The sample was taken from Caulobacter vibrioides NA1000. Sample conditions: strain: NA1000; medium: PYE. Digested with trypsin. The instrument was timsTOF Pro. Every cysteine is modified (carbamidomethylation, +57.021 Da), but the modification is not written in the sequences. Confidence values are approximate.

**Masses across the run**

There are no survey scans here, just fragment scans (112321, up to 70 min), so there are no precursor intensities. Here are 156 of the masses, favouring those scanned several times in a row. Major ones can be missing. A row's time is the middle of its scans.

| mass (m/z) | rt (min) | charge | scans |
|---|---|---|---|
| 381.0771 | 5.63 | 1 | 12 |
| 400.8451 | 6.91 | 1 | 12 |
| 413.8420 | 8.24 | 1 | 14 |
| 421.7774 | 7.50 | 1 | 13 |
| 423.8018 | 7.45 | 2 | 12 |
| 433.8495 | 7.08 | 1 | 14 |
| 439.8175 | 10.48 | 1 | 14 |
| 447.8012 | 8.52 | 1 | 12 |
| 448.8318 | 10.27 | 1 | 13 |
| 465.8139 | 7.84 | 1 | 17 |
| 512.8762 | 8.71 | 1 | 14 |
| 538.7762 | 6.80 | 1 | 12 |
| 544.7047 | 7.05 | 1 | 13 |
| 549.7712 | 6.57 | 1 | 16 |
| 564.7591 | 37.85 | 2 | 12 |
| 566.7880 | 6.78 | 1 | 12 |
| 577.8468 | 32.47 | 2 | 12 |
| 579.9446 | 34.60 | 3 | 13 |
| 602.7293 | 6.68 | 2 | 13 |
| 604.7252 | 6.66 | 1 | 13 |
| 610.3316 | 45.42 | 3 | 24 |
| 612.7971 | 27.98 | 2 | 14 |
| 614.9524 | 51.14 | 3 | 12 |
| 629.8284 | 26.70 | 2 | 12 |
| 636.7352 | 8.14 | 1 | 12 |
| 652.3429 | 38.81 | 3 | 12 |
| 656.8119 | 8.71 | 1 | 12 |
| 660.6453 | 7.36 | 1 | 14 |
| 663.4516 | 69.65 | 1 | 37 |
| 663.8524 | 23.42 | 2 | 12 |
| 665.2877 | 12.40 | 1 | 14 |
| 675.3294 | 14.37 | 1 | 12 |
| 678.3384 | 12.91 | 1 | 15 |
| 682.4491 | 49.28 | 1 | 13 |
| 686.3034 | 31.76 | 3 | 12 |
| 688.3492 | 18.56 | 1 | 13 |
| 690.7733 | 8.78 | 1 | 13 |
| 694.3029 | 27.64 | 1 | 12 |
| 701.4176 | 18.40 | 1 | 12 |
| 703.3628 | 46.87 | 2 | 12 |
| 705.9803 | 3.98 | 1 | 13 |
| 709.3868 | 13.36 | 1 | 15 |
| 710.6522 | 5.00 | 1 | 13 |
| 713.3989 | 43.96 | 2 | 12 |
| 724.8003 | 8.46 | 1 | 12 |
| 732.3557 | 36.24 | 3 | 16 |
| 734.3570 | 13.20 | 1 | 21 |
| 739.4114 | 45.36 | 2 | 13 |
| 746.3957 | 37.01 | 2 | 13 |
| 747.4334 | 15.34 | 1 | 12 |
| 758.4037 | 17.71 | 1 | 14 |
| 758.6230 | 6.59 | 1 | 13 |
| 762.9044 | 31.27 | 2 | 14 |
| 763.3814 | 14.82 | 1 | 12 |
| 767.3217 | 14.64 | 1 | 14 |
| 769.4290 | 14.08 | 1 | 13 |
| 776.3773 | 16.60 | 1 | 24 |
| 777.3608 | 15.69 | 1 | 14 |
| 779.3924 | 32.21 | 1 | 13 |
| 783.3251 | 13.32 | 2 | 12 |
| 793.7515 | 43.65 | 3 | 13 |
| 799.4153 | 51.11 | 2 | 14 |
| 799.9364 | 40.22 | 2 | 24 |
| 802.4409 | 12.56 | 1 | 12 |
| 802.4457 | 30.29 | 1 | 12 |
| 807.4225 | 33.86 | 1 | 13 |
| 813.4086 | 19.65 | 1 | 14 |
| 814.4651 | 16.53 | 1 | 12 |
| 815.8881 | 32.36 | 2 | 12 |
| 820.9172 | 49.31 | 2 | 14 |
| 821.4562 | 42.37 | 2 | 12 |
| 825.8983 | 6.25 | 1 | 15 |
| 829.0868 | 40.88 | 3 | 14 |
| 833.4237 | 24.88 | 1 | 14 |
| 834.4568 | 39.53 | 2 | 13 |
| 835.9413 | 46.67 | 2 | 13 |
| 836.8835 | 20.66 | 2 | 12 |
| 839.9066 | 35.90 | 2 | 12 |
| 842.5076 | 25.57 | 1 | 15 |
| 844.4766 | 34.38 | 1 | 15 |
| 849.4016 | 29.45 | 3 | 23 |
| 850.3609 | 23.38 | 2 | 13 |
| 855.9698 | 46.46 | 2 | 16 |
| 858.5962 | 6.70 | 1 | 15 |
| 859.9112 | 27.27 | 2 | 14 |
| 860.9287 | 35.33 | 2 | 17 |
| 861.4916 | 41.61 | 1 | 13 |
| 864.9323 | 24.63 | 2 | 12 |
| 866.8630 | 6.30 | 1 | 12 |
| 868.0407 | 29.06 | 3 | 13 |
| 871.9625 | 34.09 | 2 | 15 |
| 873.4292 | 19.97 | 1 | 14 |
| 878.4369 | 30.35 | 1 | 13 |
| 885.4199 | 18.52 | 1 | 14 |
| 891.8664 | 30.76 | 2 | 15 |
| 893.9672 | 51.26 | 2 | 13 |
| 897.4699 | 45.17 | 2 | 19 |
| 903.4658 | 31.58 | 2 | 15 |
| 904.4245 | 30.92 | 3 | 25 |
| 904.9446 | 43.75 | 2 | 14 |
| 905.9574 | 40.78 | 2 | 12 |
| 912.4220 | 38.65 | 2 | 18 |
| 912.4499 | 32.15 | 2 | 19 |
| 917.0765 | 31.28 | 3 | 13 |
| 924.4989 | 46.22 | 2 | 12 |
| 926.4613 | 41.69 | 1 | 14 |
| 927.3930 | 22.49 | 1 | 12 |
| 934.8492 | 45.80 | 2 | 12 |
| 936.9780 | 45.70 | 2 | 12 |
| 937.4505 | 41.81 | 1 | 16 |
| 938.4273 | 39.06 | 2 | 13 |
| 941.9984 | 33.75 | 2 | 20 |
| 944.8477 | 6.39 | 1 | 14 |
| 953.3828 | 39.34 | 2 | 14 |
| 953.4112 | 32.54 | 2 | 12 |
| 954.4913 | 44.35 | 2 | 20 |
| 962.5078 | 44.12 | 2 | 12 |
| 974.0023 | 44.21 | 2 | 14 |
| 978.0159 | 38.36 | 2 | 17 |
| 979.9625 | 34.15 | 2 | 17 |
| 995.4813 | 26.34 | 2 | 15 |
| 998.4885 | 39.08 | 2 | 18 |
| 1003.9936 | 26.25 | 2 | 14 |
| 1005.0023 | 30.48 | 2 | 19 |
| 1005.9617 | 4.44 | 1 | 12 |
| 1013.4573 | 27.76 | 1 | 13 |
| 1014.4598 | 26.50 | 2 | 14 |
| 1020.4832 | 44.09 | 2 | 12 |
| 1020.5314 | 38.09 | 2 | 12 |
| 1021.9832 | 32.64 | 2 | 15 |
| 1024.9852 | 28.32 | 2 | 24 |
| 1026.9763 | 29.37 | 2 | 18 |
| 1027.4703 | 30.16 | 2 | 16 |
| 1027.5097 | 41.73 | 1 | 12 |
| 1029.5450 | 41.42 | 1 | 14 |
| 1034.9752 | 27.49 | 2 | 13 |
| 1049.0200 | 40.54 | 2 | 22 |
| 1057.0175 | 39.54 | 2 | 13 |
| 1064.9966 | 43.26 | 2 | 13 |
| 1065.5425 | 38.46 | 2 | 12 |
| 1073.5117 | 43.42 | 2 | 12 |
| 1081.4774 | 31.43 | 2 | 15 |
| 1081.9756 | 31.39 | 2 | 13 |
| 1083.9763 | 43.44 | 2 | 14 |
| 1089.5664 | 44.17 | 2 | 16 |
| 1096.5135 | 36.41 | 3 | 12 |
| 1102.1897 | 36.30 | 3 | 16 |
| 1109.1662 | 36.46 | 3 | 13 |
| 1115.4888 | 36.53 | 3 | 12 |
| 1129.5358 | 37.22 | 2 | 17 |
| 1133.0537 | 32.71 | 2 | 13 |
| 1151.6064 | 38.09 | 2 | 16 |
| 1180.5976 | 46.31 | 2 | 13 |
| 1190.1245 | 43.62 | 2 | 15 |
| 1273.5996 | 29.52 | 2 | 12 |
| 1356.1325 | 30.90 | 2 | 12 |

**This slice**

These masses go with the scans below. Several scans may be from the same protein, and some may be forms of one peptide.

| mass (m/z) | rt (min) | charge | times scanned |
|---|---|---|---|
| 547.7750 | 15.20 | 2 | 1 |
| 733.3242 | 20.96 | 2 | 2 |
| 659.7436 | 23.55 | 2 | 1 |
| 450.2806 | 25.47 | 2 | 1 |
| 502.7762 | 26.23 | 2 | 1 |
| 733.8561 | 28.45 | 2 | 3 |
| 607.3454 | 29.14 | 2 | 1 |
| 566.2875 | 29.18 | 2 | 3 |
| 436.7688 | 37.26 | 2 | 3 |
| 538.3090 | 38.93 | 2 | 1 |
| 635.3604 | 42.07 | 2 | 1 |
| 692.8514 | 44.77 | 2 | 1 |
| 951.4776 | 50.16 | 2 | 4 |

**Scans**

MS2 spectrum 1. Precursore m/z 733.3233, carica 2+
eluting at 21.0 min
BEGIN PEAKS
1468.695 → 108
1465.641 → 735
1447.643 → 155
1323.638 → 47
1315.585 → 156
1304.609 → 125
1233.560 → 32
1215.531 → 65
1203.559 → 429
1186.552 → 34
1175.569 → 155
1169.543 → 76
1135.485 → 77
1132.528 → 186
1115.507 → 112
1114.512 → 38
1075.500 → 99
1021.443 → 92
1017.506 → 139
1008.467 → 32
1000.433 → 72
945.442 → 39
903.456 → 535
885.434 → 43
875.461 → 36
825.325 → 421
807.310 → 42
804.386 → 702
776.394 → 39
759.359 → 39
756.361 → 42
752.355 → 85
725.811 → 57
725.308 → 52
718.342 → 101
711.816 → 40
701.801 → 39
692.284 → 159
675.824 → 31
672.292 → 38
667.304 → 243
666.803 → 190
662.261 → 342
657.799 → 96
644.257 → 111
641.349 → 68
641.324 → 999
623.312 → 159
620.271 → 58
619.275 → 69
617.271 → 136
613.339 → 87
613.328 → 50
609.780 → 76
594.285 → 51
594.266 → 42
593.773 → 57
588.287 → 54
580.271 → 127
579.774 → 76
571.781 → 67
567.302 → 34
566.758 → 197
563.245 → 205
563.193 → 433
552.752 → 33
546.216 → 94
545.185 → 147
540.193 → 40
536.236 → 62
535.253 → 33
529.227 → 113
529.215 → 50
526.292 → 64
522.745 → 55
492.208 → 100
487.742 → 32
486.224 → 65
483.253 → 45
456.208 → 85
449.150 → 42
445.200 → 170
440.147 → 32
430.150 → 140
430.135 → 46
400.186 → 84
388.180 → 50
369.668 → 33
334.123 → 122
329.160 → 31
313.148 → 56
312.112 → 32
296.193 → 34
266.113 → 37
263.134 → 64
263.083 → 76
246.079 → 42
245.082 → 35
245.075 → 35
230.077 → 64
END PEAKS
Candidate: GKDSGPVYVNDAED [secure]
Protein: Large ribosomal subunit protein bL17 (rplQ, B8H4G0)
Peak identities: 230.077 internal-ND, 245.075 y2-H2O, 263.083 y2, 334.123 y3, 388.180 b4, 445.200 b5, 449.150 y4, 492.208 internal-YVND, 545.185 y5-H2O, 563.193 y5, 566.758 b11++, 593.773 b12-NH3++, 613.328 a7, 623.312 b7-H2O, 641.324 b7, 644.257 y6-H2O, 657.799 b13-H2O++, 662.261 y6, 666.803 b13++, 667.304 b13++ isotope, 776.394 a8, 804.386 b8, 807.310 y7-H2O, 825.325 y7, 875.461 a9, 885.434 b9-H2O, 903.456 b9, 1017.506 b10, 1021.443 y9, 1114.512 b11-H2O, 1115.507 b11-NH3, 1132.528 b11, 1175.569 a12, 1203.559 b12, 1315.585 b13-NH3, 1465.641 p

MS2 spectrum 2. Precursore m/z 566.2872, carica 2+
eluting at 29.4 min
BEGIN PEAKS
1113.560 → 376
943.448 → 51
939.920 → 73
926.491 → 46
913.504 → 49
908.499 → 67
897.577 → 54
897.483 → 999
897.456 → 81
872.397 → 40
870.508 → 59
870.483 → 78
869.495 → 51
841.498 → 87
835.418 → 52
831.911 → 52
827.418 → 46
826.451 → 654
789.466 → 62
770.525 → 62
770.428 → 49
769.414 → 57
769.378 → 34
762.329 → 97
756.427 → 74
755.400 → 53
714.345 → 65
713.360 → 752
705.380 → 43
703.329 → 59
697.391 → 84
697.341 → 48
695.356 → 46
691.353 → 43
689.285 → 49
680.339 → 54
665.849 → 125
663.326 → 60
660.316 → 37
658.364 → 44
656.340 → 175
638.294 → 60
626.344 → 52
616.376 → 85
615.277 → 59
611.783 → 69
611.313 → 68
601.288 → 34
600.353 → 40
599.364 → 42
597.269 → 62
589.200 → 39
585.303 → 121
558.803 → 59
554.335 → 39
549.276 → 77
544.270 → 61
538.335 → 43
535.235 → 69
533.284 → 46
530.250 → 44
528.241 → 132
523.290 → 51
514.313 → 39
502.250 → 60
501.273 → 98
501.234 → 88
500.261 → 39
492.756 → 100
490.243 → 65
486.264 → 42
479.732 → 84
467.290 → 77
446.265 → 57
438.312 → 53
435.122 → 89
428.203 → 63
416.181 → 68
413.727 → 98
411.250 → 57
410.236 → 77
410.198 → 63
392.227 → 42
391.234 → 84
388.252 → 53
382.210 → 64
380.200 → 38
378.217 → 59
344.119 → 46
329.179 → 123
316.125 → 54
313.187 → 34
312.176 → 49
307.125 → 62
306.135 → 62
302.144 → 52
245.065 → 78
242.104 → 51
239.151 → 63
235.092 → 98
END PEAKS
Candidate: AGLKPMDLASE [secure]
Protein: Ubiquinone biosynthesis protein COQ9 (CCNA_03405, A0A0H3CD66)
Peak identities: 235.092 y2, 306.135 y3, 413.727 b8++, 467.290 b5, 492.756 b10++, 615.277 internal-PMDLAS, 695.356 b7-H2O, 713.360 b7, 762.329 y7, 826.451 b8, 897.483 b9

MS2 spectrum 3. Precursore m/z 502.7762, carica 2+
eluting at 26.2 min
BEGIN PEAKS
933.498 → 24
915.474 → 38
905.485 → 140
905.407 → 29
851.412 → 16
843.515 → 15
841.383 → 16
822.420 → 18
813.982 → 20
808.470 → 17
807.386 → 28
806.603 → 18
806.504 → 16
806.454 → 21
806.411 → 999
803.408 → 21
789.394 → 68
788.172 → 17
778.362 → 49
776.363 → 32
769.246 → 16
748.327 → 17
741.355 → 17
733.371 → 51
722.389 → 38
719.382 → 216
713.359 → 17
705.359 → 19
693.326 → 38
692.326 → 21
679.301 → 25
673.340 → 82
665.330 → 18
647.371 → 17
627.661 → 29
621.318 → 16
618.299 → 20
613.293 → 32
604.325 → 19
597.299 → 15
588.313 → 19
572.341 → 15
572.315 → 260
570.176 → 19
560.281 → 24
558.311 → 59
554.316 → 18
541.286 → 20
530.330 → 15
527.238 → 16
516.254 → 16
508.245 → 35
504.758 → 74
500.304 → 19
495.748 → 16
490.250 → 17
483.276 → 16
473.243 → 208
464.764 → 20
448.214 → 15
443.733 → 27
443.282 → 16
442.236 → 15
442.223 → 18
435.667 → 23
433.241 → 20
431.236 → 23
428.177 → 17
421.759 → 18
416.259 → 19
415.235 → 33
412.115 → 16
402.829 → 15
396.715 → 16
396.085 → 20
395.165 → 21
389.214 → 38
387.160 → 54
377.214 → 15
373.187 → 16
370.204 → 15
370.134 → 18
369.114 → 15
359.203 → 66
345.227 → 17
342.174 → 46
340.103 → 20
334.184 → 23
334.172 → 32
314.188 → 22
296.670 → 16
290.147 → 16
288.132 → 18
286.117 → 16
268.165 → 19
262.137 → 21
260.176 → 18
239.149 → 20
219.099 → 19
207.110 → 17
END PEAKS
Candidate: VVSFVNPSR [secure]
Protein: Hydroxymethylglutaryl-CoA lyase (CCNA_00500, A0A0H3C5J6)
Peak identities: 268.165 b3-H2O, 342.174 y3-NH3, 359.203 y3, 415.235 b4-H2O, 433.241 b4, 473.243 y4, 572.315 y5, 719.382 y6, 789.394 y7-NH3, 806.411 y7, 905.485 y8

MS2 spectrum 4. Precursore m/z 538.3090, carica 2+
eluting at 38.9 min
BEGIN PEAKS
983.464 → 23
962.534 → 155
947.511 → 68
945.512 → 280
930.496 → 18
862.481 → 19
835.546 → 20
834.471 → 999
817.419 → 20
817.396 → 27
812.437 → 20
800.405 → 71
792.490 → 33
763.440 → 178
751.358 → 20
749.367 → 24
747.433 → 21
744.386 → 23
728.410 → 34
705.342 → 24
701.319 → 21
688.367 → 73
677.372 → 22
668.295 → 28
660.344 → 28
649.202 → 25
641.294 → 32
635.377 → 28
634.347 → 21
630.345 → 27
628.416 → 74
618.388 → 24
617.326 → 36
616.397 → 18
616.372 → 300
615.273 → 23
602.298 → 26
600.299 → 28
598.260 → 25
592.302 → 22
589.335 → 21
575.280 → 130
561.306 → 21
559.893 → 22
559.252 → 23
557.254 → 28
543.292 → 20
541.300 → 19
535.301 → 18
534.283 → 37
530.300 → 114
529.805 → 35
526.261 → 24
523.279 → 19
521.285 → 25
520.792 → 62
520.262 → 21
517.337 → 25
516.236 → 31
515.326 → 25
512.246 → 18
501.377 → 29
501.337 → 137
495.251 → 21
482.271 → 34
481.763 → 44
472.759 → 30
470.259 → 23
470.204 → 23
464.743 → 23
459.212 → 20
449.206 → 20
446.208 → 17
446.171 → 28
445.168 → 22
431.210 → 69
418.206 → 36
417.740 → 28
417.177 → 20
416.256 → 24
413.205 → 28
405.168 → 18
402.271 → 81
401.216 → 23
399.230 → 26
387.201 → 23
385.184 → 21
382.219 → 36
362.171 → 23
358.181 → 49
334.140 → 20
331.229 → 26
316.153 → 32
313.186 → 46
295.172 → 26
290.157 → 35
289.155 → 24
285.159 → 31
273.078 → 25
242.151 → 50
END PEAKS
Candidate: LQAFDVAALK [secure]
Protein: Ubiquinone biosynthesis protein COQ9 (CCNA_03405, A0A0H3CD66)
Peak identities: 242.151 b2, 295.172 b3-H2O, 313.186 b3, 331.229 y3, 334.140 internal-AFD, 362.171 internal-FDV, 382.219 y7++, 402.271 y4, 417.740 y8++, 472.759 y9-H2O++, 481.763 y9++, 501.337 y5, 529.805 p-NH3++, 575.280 b5, 616.372 y6, 763.440 y7, 834.471 y8, 945.512 y9-NH3, 962.534 y9

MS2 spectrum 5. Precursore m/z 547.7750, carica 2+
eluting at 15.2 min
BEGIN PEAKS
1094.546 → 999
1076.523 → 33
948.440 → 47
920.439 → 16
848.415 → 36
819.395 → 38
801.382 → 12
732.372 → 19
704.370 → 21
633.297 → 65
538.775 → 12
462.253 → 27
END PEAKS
Candidate: FVDRDVSEK [secure]
Protein: Large ribosomal subunit protein bL17 (rplQ, B8H4G0)
Peak identities: 462.253 y4, 538.775 p-H2O++, 633.297 b5, 704.370 a6, 732.372 b6, 801.382 b7-H2O, 819.395 b7, 848.415 y7, 920.439 a8, 948.440 b8, 1094.546 p

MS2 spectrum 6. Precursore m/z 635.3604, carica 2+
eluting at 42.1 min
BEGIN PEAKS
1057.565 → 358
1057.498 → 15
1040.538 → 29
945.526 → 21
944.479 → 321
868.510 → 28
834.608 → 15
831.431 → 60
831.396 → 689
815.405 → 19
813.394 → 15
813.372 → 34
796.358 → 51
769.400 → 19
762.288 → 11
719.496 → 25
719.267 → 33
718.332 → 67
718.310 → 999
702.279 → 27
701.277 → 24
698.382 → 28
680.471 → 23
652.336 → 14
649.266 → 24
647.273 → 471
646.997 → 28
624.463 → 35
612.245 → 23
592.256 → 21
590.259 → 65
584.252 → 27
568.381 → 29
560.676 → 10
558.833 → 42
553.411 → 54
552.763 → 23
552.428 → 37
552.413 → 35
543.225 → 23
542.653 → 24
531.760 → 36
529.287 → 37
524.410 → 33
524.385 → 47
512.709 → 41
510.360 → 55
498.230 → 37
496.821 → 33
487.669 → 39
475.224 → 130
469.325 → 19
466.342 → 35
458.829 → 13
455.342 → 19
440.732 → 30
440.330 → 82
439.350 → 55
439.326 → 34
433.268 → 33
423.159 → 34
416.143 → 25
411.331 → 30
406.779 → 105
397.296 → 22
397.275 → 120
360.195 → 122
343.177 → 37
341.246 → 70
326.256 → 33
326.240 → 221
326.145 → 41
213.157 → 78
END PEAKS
Candidate: VLLLLAGDDQGR [secure]
Protein: Glycosyltransferase (CCNA_01104, A0A0H3C8N1)
Peak identities: 213.157 b2, 326.240 b3, 343.177 y3-NH3, 360.195 y3, 411.331 a4, 416.143 internal-GDDQ, 439.326 b4, 475.224 y4, 529.287 y10++, 552.413 b5, 590.259 y5, 647.273 y6, 680.471 b7, 701.277 y7-NH3, 718.310 y7, 813.394 y8-H2O, 831.396 y8, 944.479 y9, 1040.538 y10-NH3, 1057.565 y10

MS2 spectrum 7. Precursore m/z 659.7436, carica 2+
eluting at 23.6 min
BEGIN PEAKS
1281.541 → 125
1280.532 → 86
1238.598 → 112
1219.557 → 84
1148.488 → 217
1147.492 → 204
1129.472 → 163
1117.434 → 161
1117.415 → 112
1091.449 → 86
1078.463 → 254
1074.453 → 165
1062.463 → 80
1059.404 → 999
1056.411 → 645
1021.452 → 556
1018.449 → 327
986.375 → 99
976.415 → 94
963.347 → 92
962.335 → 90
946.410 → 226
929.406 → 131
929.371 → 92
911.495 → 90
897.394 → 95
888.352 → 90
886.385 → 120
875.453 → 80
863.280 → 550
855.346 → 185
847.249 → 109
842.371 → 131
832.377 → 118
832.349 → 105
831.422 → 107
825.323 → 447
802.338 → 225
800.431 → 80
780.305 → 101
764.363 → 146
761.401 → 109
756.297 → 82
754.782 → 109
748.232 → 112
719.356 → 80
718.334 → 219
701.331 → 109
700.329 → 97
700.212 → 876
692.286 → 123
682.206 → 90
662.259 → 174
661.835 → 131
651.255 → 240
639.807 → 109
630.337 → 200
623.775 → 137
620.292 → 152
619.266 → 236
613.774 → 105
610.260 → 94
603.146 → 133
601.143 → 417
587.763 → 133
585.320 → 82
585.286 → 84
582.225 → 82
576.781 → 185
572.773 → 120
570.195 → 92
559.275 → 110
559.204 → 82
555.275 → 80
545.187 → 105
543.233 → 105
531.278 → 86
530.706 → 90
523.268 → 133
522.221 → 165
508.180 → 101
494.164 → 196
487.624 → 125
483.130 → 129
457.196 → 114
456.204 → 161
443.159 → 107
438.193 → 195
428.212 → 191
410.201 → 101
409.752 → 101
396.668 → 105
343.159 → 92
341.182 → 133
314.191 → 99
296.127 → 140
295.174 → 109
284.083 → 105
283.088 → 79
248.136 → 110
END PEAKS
Candidate: DSGPVYVNDAED plus a potassium ion in place of a proton (+37.956 Da), site not determined [probable]
Protein: Large ribosomal subunit protein bL17 (rplQ, B8H4G0)
Peak identities: 341.182 internal-SGPV, 428.212 a5, 438.193 b5-H2O, 456.204 b5, 601.143 y5, 619.266 b6, 682.206 y6-H2O, 700.212 y6, 700.329 b7-H2O, 718.334 b7, 832.377 b8, 863.280 y7, 962.335 y8, 1056.411 b10, 1059.404 y9

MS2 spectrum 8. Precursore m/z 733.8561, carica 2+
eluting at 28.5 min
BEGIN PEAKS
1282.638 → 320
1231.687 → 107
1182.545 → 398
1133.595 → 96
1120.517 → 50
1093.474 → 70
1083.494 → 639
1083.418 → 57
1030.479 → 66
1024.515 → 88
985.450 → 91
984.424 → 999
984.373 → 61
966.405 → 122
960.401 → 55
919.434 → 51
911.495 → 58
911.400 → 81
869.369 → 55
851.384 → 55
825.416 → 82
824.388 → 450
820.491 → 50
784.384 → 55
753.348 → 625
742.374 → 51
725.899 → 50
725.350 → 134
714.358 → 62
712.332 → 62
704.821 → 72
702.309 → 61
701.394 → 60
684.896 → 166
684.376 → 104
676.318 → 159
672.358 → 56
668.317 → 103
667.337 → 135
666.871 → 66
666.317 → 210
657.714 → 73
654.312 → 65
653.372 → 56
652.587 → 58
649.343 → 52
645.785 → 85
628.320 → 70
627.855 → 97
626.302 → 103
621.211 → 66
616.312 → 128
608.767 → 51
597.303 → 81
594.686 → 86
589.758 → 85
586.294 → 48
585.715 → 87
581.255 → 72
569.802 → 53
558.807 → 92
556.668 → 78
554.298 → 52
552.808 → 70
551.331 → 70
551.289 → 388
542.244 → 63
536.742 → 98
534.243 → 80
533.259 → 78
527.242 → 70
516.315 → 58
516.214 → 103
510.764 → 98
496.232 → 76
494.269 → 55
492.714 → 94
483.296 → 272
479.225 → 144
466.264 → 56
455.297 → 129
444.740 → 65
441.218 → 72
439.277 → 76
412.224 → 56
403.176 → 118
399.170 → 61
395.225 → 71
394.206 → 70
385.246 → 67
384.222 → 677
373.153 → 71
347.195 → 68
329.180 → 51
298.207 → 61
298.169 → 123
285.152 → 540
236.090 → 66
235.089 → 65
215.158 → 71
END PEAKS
Candidate: ANVVVCASDGFATR [secure]
Protein: Hydroxymethylglutaryl-CoA lyase (CCNA_00500, A0A0H3C5J6)
Peak identities: 285.152 b3, 384.222 b4, 455.297 a5, 466.264 b5-NH3, 483.296 b5, 492.714 y9++, 494.269 y4, 542.244 y10++, 551.289 y5, 626.302 b6-NH3, 666.317 y6, 714.358 b7, 725.350 p-NH3++, 753.348 y7, 824.388 y8, 966.405 y9-H2O, 984.424 y9, 1083.494 y10, 1120.517 b11, 1182.545 y11

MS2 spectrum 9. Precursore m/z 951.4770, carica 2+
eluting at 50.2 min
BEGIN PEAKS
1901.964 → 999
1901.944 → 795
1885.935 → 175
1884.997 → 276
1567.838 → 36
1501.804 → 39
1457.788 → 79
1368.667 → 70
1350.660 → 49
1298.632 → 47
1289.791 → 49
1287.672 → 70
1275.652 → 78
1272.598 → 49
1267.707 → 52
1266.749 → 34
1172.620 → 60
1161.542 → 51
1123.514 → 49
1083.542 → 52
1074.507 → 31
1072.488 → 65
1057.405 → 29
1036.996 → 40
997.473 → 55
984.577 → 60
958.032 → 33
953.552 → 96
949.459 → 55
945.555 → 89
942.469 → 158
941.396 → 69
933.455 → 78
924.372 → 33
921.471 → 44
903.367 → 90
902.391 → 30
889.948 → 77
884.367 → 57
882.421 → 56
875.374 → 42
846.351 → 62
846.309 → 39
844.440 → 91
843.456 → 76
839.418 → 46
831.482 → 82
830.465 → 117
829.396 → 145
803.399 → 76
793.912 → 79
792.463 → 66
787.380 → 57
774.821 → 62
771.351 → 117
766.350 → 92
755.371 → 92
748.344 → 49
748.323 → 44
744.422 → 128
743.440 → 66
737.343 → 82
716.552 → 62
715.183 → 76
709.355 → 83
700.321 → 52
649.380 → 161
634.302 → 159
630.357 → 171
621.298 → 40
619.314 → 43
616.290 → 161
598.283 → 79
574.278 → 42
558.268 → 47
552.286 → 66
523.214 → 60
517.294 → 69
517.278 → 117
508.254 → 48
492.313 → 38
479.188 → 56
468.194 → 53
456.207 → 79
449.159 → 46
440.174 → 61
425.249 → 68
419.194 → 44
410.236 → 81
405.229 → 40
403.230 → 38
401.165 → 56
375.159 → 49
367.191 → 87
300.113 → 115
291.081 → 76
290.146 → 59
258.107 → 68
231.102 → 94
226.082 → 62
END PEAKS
Candidate: no reliable match

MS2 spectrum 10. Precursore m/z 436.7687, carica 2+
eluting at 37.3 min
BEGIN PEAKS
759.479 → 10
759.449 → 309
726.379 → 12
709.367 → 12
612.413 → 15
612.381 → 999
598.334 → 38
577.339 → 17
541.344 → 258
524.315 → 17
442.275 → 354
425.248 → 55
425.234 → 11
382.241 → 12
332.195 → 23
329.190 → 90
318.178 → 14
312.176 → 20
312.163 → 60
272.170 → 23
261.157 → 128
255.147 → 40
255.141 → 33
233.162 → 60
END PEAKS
Candidate: LFAVLGPR [secure]
Protein: Large ribosomal subunit protein bL17 (rplQ, B8H4G0)
Peak identities: 233.162 a2, 255.147 y2-NH3, 261.157 b2, 272.170 y2, 312.163 y3-NH3, 318.178 internal-FAV, 329.190 y3, 332.195 b3, 425.248 y4-NH3, 442.275 y4, 524.315 y5-NH3, 541.344 y5, 612.381 y6, 759.449 y7

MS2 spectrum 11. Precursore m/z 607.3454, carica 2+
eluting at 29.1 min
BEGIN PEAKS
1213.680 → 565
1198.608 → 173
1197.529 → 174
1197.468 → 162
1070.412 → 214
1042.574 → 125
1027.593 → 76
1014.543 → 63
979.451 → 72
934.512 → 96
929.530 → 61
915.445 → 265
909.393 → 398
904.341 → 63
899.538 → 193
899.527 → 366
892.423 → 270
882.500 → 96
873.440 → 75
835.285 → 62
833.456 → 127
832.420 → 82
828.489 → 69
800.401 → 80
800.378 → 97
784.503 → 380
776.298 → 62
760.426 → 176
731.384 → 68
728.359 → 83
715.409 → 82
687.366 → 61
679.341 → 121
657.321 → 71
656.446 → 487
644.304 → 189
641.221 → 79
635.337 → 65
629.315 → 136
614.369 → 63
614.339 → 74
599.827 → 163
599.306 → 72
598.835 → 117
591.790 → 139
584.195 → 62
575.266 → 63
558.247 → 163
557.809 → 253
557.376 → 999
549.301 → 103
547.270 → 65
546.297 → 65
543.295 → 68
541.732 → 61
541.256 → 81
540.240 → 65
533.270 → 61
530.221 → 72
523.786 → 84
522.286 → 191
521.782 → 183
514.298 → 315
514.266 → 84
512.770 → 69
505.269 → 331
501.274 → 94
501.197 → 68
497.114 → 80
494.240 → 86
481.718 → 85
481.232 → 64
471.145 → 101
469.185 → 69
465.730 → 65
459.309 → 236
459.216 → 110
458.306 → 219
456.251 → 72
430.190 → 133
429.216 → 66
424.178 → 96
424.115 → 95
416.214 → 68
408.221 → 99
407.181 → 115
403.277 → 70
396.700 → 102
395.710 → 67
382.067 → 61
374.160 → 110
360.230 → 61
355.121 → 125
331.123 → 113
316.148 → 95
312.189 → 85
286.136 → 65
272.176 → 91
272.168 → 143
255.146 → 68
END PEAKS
Candidate: VSQDQVVAIVR [secure]
Protein: Hydroxymethylglutaryl-CoA lyase (CCNA_00500, A0A0H3C5J6)
Peak identities: 331.123 internal-SQD, 430.190 b4, 458.306 y4, 514.298 y9++, 540.240 b5-H2O, 549.301 y10-NH3++, 557.376 y5, 557.809 y10++, 558.247 b5, 598.835 p-NH3++, 656.446 y6, 657.321 b6, 784.503 y7, 882.500 y8-NH3, 899.527 y8, 1027.593 y9, 1213.680 p

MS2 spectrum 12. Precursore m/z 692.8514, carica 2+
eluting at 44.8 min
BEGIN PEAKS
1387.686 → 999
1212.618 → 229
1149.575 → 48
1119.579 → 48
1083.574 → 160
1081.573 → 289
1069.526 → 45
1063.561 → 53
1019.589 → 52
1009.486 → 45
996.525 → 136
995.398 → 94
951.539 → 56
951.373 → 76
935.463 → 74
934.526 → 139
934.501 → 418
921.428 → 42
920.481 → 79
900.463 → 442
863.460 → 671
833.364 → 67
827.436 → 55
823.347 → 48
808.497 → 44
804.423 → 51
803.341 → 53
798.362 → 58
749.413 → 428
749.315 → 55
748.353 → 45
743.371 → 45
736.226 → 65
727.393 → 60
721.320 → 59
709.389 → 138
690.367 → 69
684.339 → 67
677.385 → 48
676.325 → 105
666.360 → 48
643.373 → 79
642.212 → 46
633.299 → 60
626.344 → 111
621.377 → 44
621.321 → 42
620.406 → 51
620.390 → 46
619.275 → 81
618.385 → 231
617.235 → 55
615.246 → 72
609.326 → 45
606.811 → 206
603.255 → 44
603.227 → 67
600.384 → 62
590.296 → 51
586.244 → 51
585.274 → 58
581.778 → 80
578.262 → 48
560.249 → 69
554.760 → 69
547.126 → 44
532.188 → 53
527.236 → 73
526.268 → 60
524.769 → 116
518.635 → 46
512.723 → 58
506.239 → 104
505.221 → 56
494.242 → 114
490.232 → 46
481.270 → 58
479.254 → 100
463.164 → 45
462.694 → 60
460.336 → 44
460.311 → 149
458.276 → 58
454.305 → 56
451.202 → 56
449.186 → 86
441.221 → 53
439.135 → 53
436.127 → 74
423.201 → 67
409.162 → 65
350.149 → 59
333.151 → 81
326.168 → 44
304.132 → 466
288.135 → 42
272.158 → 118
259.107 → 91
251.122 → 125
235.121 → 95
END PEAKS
Candidate: TAMFANMSASLIK [secure]
Protein: Large ribosomal subunit protein bL17 (rplQ, B8H4G0)
Peak identities: 304.132 b3, 451.202 b4, 460.311 y4, 606.811 y11++, 618.385 y6, 684.339 p-NH3++, 749.315 b7-H2O, 749.413 y7, 863.460 y8, 934.501 y9, 995.398 b10-NH3, 1063.561 y10-H2O, 1081.573 y10, 1212.618 y11

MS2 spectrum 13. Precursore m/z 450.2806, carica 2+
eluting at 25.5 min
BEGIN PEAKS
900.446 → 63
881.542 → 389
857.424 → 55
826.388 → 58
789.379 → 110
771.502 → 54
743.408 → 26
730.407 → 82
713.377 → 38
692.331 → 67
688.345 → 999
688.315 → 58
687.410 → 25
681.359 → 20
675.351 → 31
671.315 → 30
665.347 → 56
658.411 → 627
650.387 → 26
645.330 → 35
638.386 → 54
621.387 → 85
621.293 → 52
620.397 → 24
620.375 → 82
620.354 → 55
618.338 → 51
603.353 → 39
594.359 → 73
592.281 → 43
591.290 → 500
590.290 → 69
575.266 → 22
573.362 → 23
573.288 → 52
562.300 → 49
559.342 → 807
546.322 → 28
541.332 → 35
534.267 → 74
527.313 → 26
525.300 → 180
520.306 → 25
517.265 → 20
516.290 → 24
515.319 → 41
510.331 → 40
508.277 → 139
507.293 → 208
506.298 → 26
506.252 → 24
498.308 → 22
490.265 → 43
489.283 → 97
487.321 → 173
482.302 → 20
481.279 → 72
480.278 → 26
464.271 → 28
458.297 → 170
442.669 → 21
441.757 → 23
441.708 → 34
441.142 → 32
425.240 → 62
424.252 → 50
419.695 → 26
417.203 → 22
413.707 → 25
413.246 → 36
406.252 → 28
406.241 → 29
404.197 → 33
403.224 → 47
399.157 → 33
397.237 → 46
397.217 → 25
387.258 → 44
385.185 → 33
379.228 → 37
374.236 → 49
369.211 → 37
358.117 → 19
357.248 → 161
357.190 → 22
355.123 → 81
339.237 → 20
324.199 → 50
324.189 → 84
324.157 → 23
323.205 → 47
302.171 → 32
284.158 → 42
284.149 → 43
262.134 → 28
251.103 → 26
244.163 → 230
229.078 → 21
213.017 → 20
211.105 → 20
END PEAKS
Candidate: QIVTTLPK [secure]
Protein: Large ribosomal subunit protein bL17 (rplQ, B8H4G0)
Peak identities: 244.163 y2, 284.158 internal-VTT-H2O, 302.171 internal-VTT, 323.205 b3-H2O, 324.189 b3-NH3, 339.237 y3-H2O, 357.248 y3, 424.252 b4-H2O, 425.240 b4-NH3, 458.297 y4, 525.300 b5-H2O, 541.332 y5-H2O, 559.342 y5, 638.386 b6-H2O, 658.411 y6, 771.502 y7

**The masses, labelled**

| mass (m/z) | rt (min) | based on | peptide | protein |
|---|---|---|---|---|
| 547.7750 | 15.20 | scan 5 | FVDRDVSEK | rplQ |
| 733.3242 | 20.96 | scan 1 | GKDSGPVYVNDAED | rplQ |
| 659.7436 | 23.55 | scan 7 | DSGPVYVNDAED, carrying a potassium ion in place of a proton (+37.956 Da) at an undetermined site | rplQ |
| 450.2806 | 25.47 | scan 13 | QIVTTLPK | rplQ |
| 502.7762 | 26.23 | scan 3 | VVSFVNPSR | Hydroxymethylglutaryl-CoA lyase (A0A0H3C5J6) |
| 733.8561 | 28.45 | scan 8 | ANVVVCASDGFATR | Hydroxymethylglutaryl-CoA lyase (A0A0H3C5J6) |
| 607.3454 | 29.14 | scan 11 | VSQDQVVAIVR | Hydroxymethylglutaryl-CoA lyase (A0A0H3C5J6) |
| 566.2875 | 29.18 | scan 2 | AGLKPMDLASE | Ubiquinone biosynthesis protein COQ9 (A0A0H3CD66) |
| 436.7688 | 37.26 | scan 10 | LFAVLGPR | rplQ |
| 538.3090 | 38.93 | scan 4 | LQAFDVAALK | Ubiquinone biosynthesis protein COQ9 (A0A0H3CD66) |
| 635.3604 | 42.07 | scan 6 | VLLLLAGDDQGR | Glycosyltransferase (A0A0H3C8N1) |
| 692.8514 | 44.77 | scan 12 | TAMFANMSASLIK | rplQ |
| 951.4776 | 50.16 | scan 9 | unassigned | - |

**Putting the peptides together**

- Scans 1, 5, 7, 10, 12 and 13: 6 peptides of Large ribosomal subunit protein bL17 (rplQ, B8H4G0). These scans cover residues 18-30, 33-40, 79-86 and 115-137 of its 137 residues.
- Scans 2 and 4: 2 peptides of Ubiquinone biosynthesis protein COQ9 (CCNA_03405, A0A0H3CD66). These scans cover residues 86-95 and 203-213 of its 225 residues.
- Scans 3, 8 and 11: 3 peptides of Hydroxymethylglutaryl-CoA lyase (CCNA_00500, A0A0H3C5J6). These scans cover residues 45-53, 96-109 and 153-163 of its 299 residues.